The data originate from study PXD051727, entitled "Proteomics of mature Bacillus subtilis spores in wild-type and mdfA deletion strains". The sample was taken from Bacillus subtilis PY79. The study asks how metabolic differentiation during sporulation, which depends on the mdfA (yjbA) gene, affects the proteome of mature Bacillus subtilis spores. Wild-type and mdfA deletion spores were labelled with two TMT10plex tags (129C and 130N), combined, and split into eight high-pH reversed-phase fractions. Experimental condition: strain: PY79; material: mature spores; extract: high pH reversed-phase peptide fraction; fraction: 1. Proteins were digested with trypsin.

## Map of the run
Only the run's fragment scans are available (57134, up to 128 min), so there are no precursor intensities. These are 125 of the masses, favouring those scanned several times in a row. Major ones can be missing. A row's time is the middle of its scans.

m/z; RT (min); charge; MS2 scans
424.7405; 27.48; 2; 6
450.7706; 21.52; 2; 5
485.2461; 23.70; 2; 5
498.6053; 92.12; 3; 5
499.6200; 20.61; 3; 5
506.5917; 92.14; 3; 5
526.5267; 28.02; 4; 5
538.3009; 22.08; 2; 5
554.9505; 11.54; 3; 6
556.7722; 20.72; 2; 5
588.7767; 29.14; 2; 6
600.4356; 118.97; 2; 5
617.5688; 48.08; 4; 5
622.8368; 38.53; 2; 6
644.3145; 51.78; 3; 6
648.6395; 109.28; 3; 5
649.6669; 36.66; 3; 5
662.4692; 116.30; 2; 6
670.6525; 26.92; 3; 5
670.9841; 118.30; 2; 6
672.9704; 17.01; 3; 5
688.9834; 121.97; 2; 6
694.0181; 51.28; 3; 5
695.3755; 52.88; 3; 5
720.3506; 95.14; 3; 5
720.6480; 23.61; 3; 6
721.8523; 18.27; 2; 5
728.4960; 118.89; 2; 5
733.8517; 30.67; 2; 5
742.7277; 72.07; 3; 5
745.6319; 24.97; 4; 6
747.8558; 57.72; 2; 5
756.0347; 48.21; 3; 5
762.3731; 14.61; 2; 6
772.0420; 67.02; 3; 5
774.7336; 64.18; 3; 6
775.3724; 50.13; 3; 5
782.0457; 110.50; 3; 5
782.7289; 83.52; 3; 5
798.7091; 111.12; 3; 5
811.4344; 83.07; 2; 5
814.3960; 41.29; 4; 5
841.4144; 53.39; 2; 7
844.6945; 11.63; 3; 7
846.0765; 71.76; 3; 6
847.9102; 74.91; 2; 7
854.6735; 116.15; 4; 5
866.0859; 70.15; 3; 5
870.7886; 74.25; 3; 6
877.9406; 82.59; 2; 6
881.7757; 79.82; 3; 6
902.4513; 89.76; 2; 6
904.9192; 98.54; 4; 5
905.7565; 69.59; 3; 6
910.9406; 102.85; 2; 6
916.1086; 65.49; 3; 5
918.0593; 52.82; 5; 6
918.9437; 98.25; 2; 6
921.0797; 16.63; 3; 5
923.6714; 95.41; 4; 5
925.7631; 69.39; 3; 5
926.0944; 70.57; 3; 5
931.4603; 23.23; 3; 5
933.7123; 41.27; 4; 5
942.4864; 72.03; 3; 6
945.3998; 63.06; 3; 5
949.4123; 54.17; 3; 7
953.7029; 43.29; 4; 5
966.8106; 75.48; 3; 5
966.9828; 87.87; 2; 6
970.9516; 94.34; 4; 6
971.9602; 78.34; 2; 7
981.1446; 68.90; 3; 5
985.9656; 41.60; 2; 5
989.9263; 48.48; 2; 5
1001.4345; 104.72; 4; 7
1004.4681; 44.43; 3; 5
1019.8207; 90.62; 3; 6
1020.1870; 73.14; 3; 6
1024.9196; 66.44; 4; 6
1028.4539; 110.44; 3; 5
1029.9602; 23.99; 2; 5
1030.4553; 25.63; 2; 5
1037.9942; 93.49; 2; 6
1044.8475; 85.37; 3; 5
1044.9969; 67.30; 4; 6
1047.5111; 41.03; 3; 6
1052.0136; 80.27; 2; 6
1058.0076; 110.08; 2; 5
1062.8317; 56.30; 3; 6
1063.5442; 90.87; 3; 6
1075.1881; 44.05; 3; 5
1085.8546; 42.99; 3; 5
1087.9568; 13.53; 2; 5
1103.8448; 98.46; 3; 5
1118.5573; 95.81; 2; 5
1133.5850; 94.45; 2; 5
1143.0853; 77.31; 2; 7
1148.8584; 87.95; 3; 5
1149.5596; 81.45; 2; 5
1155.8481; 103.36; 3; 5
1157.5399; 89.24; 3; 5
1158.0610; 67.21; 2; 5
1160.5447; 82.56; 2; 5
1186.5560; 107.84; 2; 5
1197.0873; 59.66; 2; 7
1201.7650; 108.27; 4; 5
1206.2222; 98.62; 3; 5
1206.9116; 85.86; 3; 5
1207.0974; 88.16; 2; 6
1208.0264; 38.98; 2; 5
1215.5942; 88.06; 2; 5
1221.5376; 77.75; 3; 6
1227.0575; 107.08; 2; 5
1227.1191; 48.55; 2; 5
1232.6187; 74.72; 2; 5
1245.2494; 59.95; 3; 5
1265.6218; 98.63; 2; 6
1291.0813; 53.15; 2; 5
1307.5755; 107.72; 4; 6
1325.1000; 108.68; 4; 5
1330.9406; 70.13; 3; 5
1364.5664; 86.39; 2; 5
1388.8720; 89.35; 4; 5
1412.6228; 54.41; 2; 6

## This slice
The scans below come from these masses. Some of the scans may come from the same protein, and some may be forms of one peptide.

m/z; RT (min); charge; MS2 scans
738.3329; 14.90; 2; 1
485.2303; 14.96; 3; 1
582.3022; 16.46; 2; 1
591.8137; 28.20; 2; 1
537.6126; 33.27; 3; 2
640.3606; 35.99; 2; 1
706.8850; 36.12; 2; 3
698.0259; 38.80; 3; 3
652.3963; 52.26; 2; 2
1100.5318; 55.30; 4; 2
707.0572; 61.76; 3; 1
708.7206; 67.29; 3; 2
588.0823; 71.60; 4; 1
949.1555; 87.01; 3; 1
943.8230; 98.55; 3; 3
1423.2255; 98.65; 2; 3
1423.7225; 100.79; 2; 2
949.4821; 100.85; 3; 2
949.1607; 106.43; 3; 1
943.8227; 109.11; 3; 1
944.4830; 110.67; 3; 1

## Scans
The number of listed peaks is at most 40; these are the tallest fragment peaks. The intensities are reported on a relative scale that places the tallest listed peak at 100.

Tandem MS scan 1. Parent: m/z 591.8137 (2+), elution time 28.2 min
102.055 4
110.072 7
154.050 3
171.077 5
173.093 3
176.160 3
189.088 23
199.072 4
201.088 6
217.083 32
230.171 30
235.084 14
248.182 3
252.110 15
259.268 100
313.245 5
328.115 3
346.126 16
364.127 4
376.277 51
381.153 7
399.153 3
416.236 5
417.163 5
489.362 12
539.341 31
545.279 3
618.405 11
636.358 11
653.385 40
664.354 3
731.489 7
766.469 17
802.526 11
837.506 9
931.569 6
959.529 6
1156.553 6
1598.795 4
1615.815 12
Suggested sequence: SEEALNYK(tmt), probability 99%
Identified fragments:
immonium E: 102.06
int EA-CO: 173.09
a2+: 189.09
b2-H2O+: 199.07
int EA: 201.09
b2+: 217.08
whole tag: 230.17
b3-H2O+: 328.12
b3+: 346.13
y1+: 376.28
b4-H2O+: 399.15
b4+: 417.16
y2+: 539.34
y3-NH3+: 636.36
y3+: 653.39
y4+: 766.47
y5+: 837.51

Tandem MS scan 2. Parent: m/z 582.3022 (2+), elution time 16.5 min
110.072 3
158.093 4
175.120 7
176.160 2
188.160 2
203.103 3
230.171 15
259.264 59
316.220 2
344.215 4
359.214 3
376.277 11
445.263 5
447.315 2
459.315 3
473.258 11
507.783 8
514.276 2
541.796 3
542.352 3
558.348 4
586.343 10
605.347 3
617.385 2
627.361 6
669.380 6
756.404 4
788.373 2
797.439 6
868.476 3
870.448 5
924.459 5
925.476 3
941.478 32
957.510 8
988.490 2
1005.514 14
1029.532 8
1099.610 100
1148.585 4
Suggested sequence: (tmt)-NELM(ox)QAGR, probability 90%
Identified fragments:
y1-NH3+: 158.09
y1+: 175.12
whole tag: 230.17
a1+: 316.22
b1+: 344.22
a2+: 445.26
b2+: 473.26
y5-CH4SO+: 514.28
a3+: 558.35
b3+: 586.34
y6-CH4SO+: 627.36
b4-CH4SO+: 669.38
y7-CH4SO+: 756.40
b5-CH4SO+: 797.44
b6-CH4SO+: 868.48

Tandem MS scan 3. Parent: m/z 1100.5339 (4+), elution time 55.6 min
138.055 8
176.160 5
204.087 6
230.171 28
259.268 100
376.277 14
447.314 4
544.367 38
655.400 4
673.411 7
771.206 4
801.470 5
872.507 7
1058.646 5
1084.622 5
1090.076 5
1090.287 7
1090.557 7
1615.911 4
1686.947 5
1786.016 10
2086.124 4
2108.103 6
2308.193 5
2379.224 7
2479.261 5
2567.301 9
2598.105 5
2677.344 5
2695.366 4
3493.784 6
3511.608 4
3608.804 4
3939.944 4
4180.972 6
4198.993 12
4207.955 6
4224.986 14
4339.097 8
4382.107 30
Suggested sequence: unknown

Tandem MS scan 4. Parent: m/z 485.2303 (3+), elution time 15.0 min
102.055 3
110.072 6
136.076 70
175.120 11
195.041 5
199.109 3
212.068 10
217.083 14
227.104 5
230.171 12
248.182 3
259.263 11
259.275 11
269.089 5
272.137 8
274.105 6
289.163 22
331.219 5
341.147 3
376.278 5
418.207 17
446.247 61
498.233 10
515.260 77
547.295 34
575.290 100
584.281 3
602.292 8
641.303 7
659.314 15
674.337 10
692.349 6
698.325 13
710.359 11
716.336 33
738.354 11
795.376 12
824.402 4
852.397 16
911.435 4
Suggested sequence: (tmt)-TDEYGGSPENR, probability 99%
Identified fragments:
immonium E: 102.06
immonium Y: 136.08
y1+: 175.12
int PE-CO: 199.11
int PE: 227.10
whole tag: 230.17
y2-NH3+: 272.14
y2+: 289.16
b1+: 331.22
int PEN: 341.15
y3+: 418.21
b2+: 446.25
y4-NH3+: 498.23
y4+: 515.26
a3+: 547.30
b3+: 575.29
y5-H2O+: 584.28
y5+: 602.29
y6-H2O+: 641.30
y6+: 659.31
y7-H2O+: 698.33
a4+: 710.36
y7+: 716.34
b4+: 738.35
b5+: 795.38
a6+: 824.40
b6+: 852.40

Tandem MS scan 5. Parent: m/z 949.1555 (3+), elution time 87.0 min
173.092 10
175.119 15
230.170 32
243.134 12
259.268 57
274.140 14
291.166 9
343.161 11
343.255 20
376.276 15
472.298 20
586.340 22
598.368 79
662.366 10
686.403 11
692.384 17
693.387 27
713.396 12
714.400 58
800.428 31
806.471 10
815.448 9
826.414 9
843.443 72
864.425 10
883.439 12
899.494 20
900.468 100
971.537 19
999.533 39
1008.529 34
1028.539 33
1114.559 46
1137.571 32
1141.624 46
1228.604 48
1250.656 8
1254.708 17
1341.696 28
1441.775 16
Suggested sequence: (tmt)-IENQEGVDNIDAILEVSDGLM(ox)VAR, probability 99%
Identified fragments:
y1+: 175.12
whole tag: 230.17
int LE: 243.13
int DNI: 343.16
b1+: 343.26
b2+: 472.30
b3+: 586.34
y6-CH4SO+: 598.37
y6+: 662.37
a4+: 686.40
y7-CH4SO+: 713.40
b4+: 714.40
y15-H2O++: 800.43
a5+: 815.45
b5-NH3+: 826.41
b5+: 843.44
y8+: 864.43
b6-NH3+: 883.44
y9-CH4SO+: 899.49
b6+: 900.47
a7+: 971.54
b7+: 999.53
y10-CH4SO+: 1028.54
b8+: 1114.56
y11-CH4SO+: 1141.62
b9+: 1228.60
y12-CH4SO+: 1254.71
b10+: 1341.70

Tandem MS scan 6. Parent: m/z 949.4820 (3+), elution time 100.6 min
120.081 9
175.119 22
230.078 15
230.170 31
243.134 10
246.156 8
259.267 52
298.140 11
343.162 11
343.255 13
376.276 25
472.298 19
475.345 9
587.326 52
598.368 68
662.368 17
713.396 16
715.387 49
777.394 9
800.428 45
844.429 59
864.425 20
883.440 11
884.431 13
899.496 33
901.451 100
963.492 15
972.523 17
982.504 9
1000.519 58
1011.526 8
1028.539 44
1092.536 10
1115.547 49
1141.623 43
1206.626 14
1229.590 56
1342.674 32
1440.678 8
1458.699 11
Against scan 5, this peptide measures about 0.98 Da heavier. Shared peaks include that scan's b1+, b2+, y1+, y6+ and y8+. Shifted by that mass: that scan's b3+ to 587.33, b4+ to 715.39, b5+ to 844.43, b6+ to 901.45, b7+ to 1000.52.
Suggested sequence: (tmt)-IEN(deam)QEGVDNIDAILEVSDGLM(ox)VAR, probability 99%
Identified fragments:
y1+: 175.12
int DN: 230.08
whole tag: 230.17
int LE: 243.13
y2+: 246.16
int DNI: 343.16
b1+: 343.26
b2+: 472.30
b3+: 587.33
y6-CH4SO+: 598.37
y6+: 662.37
y7-CH4SO+: 713.40
b4+: 715.39
y7+: 777.39
y15-H2O++: 800.43
b5+: 844.43
y8+: 864.43
b6-H2O+: 883.44
b6-NH3+: 884.43
y9-CH4SO+: 899.50
b6+: 901.45
y9+: 963.49
a7+: 972.52
b7-H2O+: 982.50
b7+: 1000.52
y10-CH4SO+: 1028.54
y10+: 1092.54
b8+: 1115.55
y11-CH4SO+: 1141.62
b9+: 1229.59
b10+: 1342.67
b11-NH3+: 1440.68

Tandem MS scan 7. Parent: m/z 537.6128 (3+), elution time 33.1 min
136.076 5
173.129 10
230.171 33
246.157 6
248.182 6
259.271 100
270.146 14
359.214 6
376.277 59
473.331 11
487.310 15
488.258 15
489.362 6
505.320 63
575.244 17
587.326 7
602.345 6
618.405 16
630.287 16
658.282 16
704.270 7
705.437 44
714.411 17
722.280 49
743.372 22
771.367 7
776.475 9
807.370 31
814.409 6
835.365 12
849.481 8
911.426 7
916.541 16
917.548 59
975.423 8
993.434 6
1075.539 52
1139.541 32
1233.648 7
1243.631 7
Suggested sequence: STDRDM(ox)IASLEK(tmt), probability 99%
Identified fragments:
whole tag: 230.17
y1+: 376.28
y2-H2O+: 487.31
y2+: 505.32
b5+: 575.24
y3+: 618.41
b6-CH4SO+: 658.28
b6-H2O+: 704.27
y4+: 705.44
b6+: 722.28
b7-CH4SO+: 771.37
y5+: 776.48
a7+: 807.37
b7+: 835.37
b9-H2O+: 975.42
b9+: 993.43

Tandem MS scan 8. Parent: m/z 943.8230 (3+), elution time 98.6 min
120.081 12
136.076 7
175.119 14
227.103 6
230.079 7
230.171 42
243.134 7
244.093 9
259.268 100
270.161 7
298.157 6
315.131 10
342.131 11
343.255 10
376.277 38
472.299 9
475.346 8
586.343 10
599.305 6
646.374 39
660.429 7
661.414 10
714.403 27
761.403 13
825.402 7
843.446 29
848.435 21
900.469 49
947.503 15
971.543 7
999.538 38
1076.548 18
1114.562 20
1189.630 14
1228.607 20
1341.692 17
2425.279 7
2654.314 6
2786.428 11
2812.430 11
Compared with scan 5, the neutral mass is about 16.00 Da lighter. Shared peaks include that scan's b4+, b5+, b6+, b7+, b8+, b9+, b10+ and y1+. Shifted by that mass: that scan's y6+ to 646.37, y8+ to 848.44.
Suggested sequence: (tmt)-IENQEGVDNIDAILEVSDGLMVAR, probability 99%
Identified fragments:
y1+: 175.12
int DN: 230.08
whole tag: 230.17
int LE: 243.13
int EN: 244.09
int QEG: 315.13
b1+: 343.26
b2+: 472.30
b3+: 586.34
y6+: 646.37
b4+: 714.40
y7+: 761.40
b5+: 843.45
y8+: 848.44
b6+: 900.47
y9+: 947.50
a7+: 971.54
b7+: 999.54
y10+: 1076.55
b8+: 1114.56
y11+: 1189.63
b9+: 1228.61
b10+: 1341.69

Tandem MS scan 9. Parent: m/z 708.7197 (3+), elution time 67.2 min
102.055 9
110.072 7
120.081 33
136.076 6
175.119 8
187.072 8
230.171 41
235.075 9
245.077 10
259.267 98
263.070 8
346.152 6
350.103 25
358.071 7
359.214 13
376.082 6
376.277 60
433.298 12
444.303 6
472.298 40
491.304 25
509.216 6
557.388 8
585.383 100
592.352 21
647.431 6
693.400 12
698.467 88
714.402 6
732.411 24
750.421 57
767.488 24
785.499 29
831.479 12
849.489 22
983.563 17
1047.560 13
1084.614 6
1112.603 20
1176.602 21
Suggested sequence: (tmt)-ELIISM(ox)DEVVGTTDK(tmt), probability 99%
Identified fragments:
immonium E: 102.06
whole tag: 230.17
int SM(ox): 235.08
int DE: 245.08
int M(ox)D: 263.07
int SM(ox)D: 350.10
b1+: 359.21
y1+: 376.28
a2+: 444.30
b2+: 472.30
y2+: 491.30
a3+: 557.39
b3+: 585.38
y3+: 592.35
y4+: 693.40
b4+: 698.47
y5-H2O+: 732.41
y5+: 750.42
b5-H2O+: 767.49
b5+: 785.50
y6-H2O+: 831.48
y6+: 849.49
b7-CH4SO+: 983.56
b7+: 1047.56
b8-CH4SO+: 1112.60
b8+: 1176.60

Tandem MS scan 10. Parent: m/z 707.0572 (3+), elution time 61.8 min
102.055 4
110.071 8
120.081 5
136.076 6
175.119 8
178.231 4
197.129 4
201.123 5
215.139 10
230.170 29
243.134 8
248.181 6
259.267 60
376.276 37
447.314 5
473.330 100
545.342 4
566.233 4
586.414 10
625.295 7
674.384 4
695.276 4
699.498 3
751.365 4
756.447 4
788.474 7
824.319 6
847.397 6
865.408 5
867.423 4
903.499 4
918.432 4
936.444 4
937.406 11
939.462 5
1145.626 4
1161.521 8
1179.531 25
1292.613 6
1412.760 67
Suggested sequence: ELLEEHNAQDIQIIPK(tmt), probability 99%
Identified fragments:
a1+: 102.06
immonium H: 110.07
a2+: 215.14
whole tag: 230.17
b2+: 243.13
y1+: 376.28
y2+: 473.33
y3+: 586.41
y4+: 699.50
b6+: 751.37
b7-H2O+: 847.40
b7+: 865.41
b8-H2O+: 918.43
b8+: 936.44
b10-H2O+: 1161.52
b10+: 1179.53
b11+: 1292.61

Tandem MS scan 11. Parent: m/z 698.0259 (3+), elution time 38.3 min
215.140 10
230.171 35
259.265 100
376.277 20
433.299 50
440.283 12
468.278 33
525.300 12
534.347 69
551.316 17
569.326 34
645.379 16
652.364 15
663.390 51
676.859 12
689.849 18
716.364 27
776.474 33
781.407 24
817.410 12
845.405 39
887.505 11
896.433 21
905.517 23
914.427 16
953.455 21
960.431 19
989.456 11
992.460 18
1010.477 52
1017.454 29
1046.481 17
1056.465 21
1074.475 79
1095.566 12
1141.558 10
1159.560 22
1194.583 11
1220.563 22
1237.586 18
Suggested sequence: (tmt)-THTM(ox)EN(deam)GGIELETGK(tmt), probability 98%
Identified fragments:
whole tag: 230.17
y1+: 376.28
y2+: 433.30
a2+: 440.28
b2+: 468.28
y3+: 534.35
b3-H2O+: 551.32
b3+: 569.33
y4-H2O+: 645.38
b4-CH4SO+: 652.36
y4+: 663.39
b4+: 716.36
y5+: 776.47
b5-CH4SO+: 781.41
a5+: 817.41
b5+: 845.41
y6-H2O+: 887.51
b6-CH4SO+: 896.43
y6+: 905.52
b7-CH4SO+: 953.46
b6+: 960.43
a7+: 989.46
b8-CH4SO+: 1010.48
b7+: 1017.45
a8+: 1046.48
b8-H2O+: 1056.47
b8+: 1074.48

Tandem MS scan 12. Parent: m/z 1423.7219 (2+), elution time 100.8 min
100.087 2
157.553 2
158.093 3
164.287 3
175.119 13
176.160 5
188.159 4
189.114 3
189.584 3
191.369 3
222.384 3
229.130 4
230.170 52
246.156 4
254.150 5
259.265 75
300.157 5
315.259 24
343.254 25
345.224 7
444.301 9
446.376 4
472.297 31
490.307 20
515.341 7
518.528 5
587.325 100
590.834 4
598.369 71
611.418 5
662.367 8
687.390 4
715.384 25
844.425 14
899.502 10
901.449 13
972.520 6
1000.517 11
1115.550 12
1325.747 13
Same neutral mass as scan 6, in a different charge state and at about the same time. Recurring here: that scan's b4+, b5+, b6+, b7+, b8+, y1+, y2+ and y6+.
Suggested sequence: (tmt)-IEN(deam)QEGVDNIDAILEVSDGLM(ox)VAR, probability 98%
Identified fragments:
y1-NH3+: 158.09
y1+: 175.12
y2-NH3+: 229.13
whole tag: 230.17
y2+: 246.16
int IDA: 300.16
a1+: 315.26
b1+: 343.25
y3+: 345.22
a2+: 444.30
b2+: 472.30
b3+: 587.33
y6-CH4SO+: 598.37
y6+: 662.37
a4+: 687.39
b4+: 715.38
b5+: 844.43
y9-CH4SO+: 899.50
b6+: 901.45
a7+: 972.52
b7+: 1000.52
b8+: 1115.55
y13-CH4SO+: 1325.75

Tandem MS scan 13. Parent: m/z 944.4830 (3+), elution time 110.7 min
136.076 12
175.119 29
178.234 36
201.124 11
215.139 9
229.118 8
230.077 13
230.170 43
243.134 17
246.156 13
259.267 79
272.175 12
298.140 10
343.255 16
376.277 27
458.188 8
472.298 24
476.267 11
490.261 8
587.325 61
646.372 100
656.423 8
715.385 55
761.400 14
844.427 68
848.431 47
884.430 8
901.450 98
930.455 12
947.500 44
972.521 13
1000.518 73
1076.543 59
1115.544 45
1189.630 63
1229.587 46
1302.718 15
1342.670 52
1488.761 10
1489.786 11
Suggested sequence: (tmt)-IEN(deam)QEGVDNIDAILEVSDGLMVAR via the M+1 peak, probability 90%
Identified fragments:
y1+: 175.12
int ID-CO: 201.12
int LE-CO: 215.14
int ID: 229.12
int DN: 230.08
whole tag: 230.17
int LE: 243.13
y2+: 246.16
b1+: 343.26
int DNID: 458.19
b2+: 472.30
y4+: 476.27
b3+: 587.33
y6+: 646.37
b4+: 715.39
y7+: 761.40
b5+: 844.43
y8+: 848.43
b6-NH3+: 884.43
b6+: 901.45
y9+: 947.50
a7+: 972.52
b7+: 1000.52
y10+: 1076.54
b8+: 1115.54
y11+: 1189.63
b9+: 1229.59
y12+: 1302.72
b10+: 1342.67

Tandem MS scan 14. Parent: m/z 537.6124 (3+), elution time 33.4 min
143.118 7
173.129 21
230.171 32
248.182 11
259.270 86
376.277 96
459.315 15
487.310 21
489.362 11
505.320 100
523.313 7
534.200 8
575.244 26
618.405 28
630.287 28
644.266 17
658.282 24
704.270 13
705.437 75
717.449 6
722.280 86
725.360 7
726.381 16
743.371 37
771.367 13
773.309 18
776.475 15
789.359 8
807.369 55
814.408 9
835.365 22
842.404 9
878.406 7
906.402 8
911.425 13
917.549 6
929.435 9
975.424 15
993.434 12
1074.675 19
Same precursor as scan 7 and at about the same time. Recurring here: scan 7's b6+, b7+, b9+, y1+, y2+, y3+, y4+ and y5+.
Suggested sequence: STDRDM(ox)IASLEK(tmt), probability 99%
Identified fragments:
whole tag: 230.17
y1+: 376.28
y2-H2O+: 487.31
y2+: 505.32
int DRDM(ox): 534.20
b5+: 575.24
y3+: 618.41
b6-CH4SO+: 658.28
b6-H2O+: 704.27
y4+: 705.44
b6+: 722.28
b7-CH4SO+: 771.37
y5+: 776.48
a7+: 807.37
b7+: 835.37
b8-CH4SO+: 842.40
a8+: 878.41
b8+: 906.40
b9-CH4SO+: 929.44
b9-H2O+: 975.42
b9+: 993.43

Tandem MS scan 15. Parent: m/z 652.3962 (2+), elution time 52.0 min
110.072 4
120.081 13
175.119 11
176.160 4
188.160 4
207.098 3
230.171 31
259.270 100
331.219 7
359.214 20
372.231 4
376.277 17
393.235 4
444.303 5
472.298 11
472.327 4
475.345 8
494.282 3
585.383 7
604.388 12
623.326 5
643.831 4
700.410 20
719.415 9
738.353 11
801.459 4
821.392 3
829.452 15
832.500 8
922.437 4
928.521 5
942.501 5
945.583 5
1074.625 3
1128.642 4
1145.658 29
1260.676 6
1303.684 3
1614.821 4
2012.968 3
Suggested sequence: (tmt)-EIIDEVK(tmt), probability 95%
Identified fragments:
whole tag: 230.17
a1+: 331.22
b1+: 359.21
y1+: 376.28
a2+: 444.30
b2+: 472.30
y2+: 475.35
b3+: 585.38
y3+: 604.39
b4+: 700.41
y4+: 719.42
a5+: 801.46
b5+: 829.45
y5+: 832.50
b6+: 928.52
y6+: 945.58

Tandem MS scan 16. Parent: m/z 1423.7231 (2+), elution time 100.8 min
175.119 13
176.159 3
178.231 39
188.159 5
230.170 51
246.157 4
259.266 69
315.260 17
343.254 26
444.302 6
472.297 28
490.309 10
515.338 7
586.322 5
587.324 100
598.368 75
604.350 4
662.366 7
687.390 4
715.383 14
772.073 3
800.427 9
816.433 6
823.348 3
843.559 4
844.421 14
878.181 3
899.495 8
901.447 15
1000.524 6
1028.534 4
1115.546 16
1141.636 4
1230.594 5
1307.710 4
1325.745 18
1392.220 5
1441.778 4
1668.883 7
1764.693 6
Same precursor as scan 12 and at about the same time. Recurring here: that scan's b4+, b5+, b6+, b7+, b8+, y1+, y2+ and y6+.
Suggested sequence: (tmt)-IEN(deam)QEGVDNIDAILEVSDGLM(ox)VAR, probability 90%
Identified fragments:
y1+: 175.12
whole tag: 230.17
y2+: 246.16
a1+: 315.26
b1+: 343.25
a2+: 444.30
b2+: 472.30
b3+: 587.32
y6-CH4SO+: 598.37
y6+: 662.37
a4+: 687.39
b4+: 715.38
y15-H2O++: 800.43
a5+: 816.43
b5+: 844.42
y9-CH4SO+: 899.50
b6+: 901.45
b7+: 1000.52
y10-CH4SO+: 1028.53
b8+: 1115.55
y13-CH4SO+: 1325.75

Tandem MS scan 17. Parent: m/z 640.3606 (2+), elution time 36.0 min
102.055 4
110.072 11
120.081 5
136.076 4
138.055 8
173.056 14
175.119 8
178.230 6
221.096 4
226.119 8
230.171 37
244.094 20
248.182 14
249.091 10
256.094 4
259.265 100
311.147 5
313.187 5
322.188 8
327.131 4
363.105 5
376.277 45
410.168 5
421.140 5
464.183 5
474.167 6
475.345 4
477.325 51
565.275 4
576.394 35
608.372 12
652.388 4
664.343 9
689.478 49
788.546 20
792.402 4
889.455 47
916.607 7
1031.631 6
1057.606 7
Suggested sequence: M(ox)TDGAVLVTK(tmt), probability 99%
Identified fragments:
a2+: 221.10
whole tag: 230.17
int DGA: 244.09
b2+: 249.09
y1+: 376.28
b4+: 421.14
b5-H2O+: 474.17
y2+: 477.33
y3+: 576.39
y4+: 689.48
y5+: 788.55
y7+: 916.61
y8+: 1031.63

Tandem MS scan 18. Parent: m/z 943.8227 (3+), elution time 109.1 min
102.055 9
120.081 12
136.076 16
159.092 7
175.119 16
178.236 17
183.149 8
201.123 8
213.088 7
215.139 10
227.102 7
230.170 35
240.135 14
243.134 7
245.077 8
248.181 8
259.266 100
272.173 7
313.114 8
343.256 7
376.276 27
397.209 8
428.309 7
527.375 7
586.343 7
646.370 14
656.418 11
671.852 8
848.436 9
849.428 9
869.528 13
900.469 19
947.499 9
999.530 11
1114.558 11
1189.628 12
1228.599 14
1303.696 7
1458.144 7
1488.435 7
The same precursor as scan 8, but 11 min later. The peaks in common include scan 8's b7+, b8+, b9+, y1+, y6+, y8+, y9+ and y11+.
Suggested sequence: (tmt)-IENQEGVDNIDAILEVSDGLMVAR, probability 90%
Identified fragments:
immonium E: 102.06
y1+: 175.12
whole tag: 230.17
b1+: 343.26
b3+: 586.34
y6+: 646.37
y8+: 848.44
b6+: 900.47
y9+: 947.50
b7+: 999.53
b8+: 1114.56
y11+: 1189.63
b9+: 1228.60

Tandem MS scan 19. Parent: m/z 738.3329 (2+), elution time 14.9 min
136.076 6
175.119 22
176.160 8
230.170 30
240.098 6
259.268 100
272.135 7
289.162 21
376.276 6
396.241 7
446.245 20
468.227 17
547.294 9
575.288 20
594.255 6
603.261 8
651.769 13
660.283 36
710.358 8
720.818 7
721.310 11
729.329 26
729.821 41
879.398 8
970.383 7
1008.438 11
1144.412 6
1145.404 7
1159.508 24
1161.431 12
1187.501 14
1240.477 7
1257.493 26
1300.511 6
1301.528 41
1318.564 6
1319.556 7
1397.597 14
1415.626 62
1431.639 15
Suggested sequence: (tmt)-TDEYGGSPENR, carrying a sodium ion in place of a proton (+21.982 Da) at an undetermined site, probability 40%
Identified fragments:
immonium Y: 136.08
y1+: 175.12
whole tag: 230.17
y2-NH3+: 272.14
y2+: 289.16
b2+: 468.23
p-H2O++: 729.33
p-NH3++: 729.82
y8+: 879.40
y9+: 1008.44
a9+: 1159.51
b9+: 1187.50

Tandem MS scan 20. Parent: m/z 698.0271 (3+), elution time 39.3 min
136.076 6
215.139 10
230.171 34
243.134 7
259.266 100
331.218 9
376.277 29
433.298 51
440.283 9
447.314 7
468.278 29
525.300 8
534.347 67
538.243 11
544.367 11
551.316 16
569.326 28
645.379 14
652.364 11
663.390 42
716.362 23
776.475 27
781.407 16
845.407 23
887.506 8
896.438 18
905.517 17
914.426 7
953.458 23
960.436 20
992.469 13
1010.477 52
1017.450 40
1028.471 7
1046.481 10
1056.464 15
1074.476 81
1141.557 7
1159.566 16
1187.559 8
Same precursor as scan 11. Recurring here: that scan's b7+, b8+, y1+, y2+, y3+, y4+, y5+ and y6+.
Suggested sequence: (tmt)-THTM(ox)EN(deam)GGIELETGK(tmt), probability 99%
Identified fragments:
int IE-CO: 215.14
whole tag: 230.17
int IE: 243.13
b1+: 331.22
y1+: 376.28
y2+: 433.30
a2+: 440.28
b2+: 468.28
y3+: 534.35
b3-H2O+: 551.32
b3+: 569.33
y4-H2O+: 645.38
b4-CH4SO+: 652.36
y4+: 663.39
b4+: 716.36
y5+: 776.48
b5-CH4SO+: 781.41
b5+: 845.41
y6-H2O+: 887.51
b6-CH4SO+: 896.44
y6+: 905.52
b7-CH4SO+: 953.46
b6+: 960.44
b8-CH4SO+: 1010.48
b7+: 1017.45
a8+: 1046.48
b8-H2O+: 1056.46
b8+: 1074.48
a9+: 1159.57
b9+: 1187.56

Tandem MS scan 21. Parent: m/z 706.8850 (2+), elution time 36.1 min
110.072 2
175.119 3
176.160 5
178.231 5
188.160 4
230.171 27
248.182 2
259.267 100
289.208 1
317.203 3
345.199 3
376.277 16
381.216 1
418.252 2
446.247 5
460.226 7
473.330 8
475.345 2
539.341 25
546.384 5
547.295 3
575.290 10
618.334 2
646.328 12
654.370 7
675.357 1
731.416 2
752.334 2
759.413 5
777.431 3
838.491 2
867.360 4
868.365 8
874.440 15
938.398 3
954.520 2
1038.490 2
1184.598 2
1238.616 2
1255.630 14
Suggested sequence: (tmt)-SEEALN(deam)YK(tmt), probability 99%
Identified fragments:
whole tag: 230.17
a1+: 289.21
b1+: 317.20
y1+: 376.28
a2+: 418.25
b2+: 446.25
y2+: 539.34
a3+: 547.30
b3+: 575.29
a4+: 618.33
b4+: 646.33
y3+: 654.37
a5+: 731.42
b5+: 759.41
y5+: 838.49
b6+: 874.44

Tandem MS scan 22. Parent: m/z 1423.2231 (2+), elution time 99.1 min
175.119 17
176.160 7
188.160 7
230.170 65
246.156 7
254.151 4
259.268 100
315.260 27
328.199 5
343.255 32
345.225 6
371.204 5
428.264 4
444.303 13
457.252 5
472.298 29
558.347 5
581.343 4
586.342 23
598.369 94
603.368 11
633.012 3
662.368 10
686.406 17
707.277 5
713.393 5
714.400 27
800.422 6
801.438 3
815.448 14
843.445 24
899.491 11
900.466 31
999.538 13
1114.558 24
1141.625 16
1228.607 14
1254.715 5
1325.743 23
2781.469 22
Same neutral mass as scan 5, at another charge, but 12 min later. The peaks in common include that scan's b4+, b5+, b6+, b7+, b8+, b9+, y1+ and y6+.
Suggested sequence: (tmt)-IENQEGVDNIDAILEVSDGLM(ox)VAR, probability 99%
Identified fragments:
y1+: 175.12
whole tag: 230.17
y2+: 246.16
a1+: 315.26
y3-NH3+: 328.20
b1+: 343.26
y3+: 345.23
y4-CH4SO+: 428.26
a2+: 444.30
b2+: 472.30
a3+: 558.35
b3+: 586.34
y6-CH4SO+: 598.37
y6+: 662.37
a4+: 686.41
y7-CH4SO+: 713.39
b4+: 714.40
y15-H2O++: 800.42
a5+: 815.45
b5+: 843.45
y9-CH4SO+: 899.49
b6+: 900.47
b7+: 999.54
b8+: 1114.56
y11-CH4SO+: 1141.63
b9+: 1228.61
y12-CH4SO+: 1254.72
y13-CH4SO+: 1325.74

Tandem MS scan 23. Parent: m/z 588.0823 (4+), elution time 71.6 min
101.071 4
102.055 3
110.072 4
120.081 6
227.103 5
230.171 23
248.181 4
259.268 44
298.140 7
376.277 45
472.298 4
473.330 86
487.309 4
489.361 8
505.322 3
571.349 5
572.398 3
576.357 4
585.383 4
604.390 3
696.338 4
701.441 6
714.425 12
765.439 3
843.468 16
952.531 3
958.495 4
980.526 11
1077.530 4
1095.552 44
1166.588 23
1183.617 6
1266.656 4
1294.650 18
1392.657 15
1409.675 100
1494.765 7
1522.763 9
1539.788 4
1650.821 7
Against scan 10, this peptide measures about 230.15 Da heavier. Shared peaks include scan 10's y1+ and y2+. Moved by the same mass: that scan's b7+ to 1095.55, b8+ to 1166.59, b10+ to 1409.68, b11+ to 1522.76.
Suggested sequence: (tmt)-ELLEEHN(deam)AQDIQIIPK(tmt), probability 98%
Identified fragments:
immonium Q: 101.07
immonium E: 102.06
immonium H: 110.07
whole tag: 230.17
y1+: 376.28
b2+: 472.30
y2+: 473.33
b3+: 585.38
b10-H2O++: 696.34
b4+: 714.43
b5+: 843.47
a6+: 952.53
b6+: 980.53
b7+: 1095.55
b8+: 1166.59
a9+: 1266.66
b9+: 1294.65
b10-NH3+: 1392.66
b10+: 1409.68
a11+: 1494.77
b11+: 1522.76
b12+: 1650.82

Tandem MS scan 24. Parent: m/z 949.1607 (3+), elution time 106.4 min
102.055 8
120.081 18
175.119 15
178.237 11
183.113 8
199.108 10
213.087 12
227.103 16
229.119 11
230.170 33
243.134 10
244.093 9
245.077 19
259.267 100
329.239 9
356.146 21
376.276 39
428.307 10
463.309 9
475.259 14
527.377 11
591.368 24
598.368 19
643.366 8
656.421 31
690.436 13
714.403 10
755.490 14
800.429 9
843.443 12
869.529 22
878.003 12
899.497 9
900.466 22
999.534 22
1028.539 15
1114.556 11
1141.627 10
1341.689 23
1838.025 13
Same precursor as scan 5, but 19 min later. The peaks in common include that scan's b4+, b5+, b6+, b7+, b8+, b10+ and y1+.
Suggested sequence: (tmt)-IENQEGVDNIDAILEVSDGLM(ox)VAR, probability 90%
Identified fragments:
immonium E: 102.06
y1+: 175.12
whole tag: 230.17
y6-CH4SO+: 598.37
b4+: 714.40
y15-H2O++: 800.43
b5+: 843.44
y9-CH4SO+: 899.50
b6+: 900.47
b7+: 999.53
y10-CH4SO+: 1028.54
b8+: 1114.56
y11-CH4SO+: 1141.63
b10+: 1341.69

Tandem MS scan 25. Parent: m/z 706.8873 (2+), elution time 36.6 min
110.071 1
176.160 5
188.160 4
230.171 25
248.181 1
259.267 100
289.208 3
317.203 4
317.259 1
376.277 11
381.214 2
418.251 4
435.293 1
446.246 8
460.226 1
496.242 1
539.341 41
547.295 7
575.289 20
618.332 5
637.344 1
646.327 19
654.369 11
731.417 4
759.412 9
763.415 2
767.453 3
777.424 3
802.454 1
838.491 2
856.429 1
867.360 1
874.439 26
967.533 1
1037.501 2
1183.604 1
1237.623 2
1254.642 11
The same precursor as scan 21 and at about the same time. Recurring here: scan 21's b3+, b4+, b5+, b6+, y1+, y2+, y3+ and y5+.
Suggested sequence: (tmt)-SEEALN(deam)YK(tmt), probability 99%
Identified fragments:
whole tag: 230.17
a1+: 289.21
b1+: 317.20
y1+: 376.28
a2+: 418.25
b2+: 446.25
y2+: 539.34
a3+: 547.30
b3+: 575.29
a4+: 618.33
y3-NH3+: 637.34
b4+: 646.33
y3+: 654.37
a5+: 731.42
b5+: 759.41
y4+: 767.45
y5+: 838.49
b6-H2O+: 856.43
b6+: 874.44
y6+: 967.53
b7+: 1037.50

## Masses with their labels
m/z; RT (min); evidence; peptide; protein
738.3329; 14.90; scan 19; (tmt)-TDEYGGSPENR with a sodium ion in place of a proton (+21.982 Da) (unlocalised) (only a guess); namA, if the peptide is right
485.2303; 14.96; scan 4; (tmt)-TDEYGGSPENR; namA
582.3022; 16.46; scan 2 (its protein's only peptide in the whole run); (tmt)-NELM(ox)QAGR; glnR (rests on one peptide)
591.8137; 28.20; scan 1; SEEALNYK(tmt); pyk
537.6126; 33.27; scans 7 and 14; STDRDM(ox)IASLEK(tmt); pyk
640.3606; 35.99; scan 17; M(ox)TDGAVLVTK(tmt); pyk
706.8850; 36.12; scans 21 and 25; (tmt)-SEEALN(deam)YK(tmt); pyk
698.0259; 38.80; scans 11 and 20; (tmt)-THTM(ox)EN(deam)GGIELETGK(tmt); pyk
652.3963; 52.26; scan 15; (tmt)-EIIDEVK(tmt); namA
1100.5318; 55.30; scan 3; not assigned; -
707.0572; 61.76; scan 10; ELLEEHNAQDIQIIPK(tmt); pyk
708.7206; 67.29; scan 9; (tmt)-ELIISM(ox)DEVVGTTDK(tmt); pyk
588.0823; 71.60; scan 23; (tmt)-ELLEEHN(deam)AQDIQIIPK(tmt); pyk
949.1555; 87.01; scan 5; (tmt)-IENQEGVDNIDAILEVSDGLM(ox)VAR; pyk
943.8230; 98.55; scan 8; (tmt)-IENQEGVDNIDAILEVSDGLMVAR; pyk
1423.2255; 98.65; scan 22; (tmt)-IENQEGVDNIDAILEVSDGLM(ox)VAR; pyk
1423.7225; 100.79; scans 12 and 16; (tmt)-IEN(deam)QEGVDNIDAILEVSDGLM(ox)VAR; pyk
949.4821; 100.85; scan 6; (tmt)-IEN(deam)QEGVDNIDAILEVSDGLM(ox)VAR; pyk
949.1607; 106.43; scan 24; (tmt)-IENQEGVDNIDAILEVSDGLM(ox)VAR; pyk
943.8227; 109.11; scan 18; (tmt)-IENQEGVDNIDAILEVSDGLMVAR; pyk
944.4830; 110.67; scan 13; (tmt)-IEN(deam)QEGVDNIDAILEVSDGLMVAR via the M+1 peak; pyk

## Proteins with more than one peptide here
- Scans 1, 5, 6, 7, 8, 9, 10, 11, 12, 13, 14, 16, 17, 18, 20, 21, 22, 23, 24 and 25: 7 peptides of Pyruvate kinase (pyk, P80885). These scans cover residues 74-103, 205-244, 335-342 and 504-525 of its 585 residues.
- Scans 4 and 15: 2 peptides of NADPH dehydrogenase (namA, P54550). These scans cover residues 183-193 and 199-205 of its 338 residues. Scan 19 may belong here too.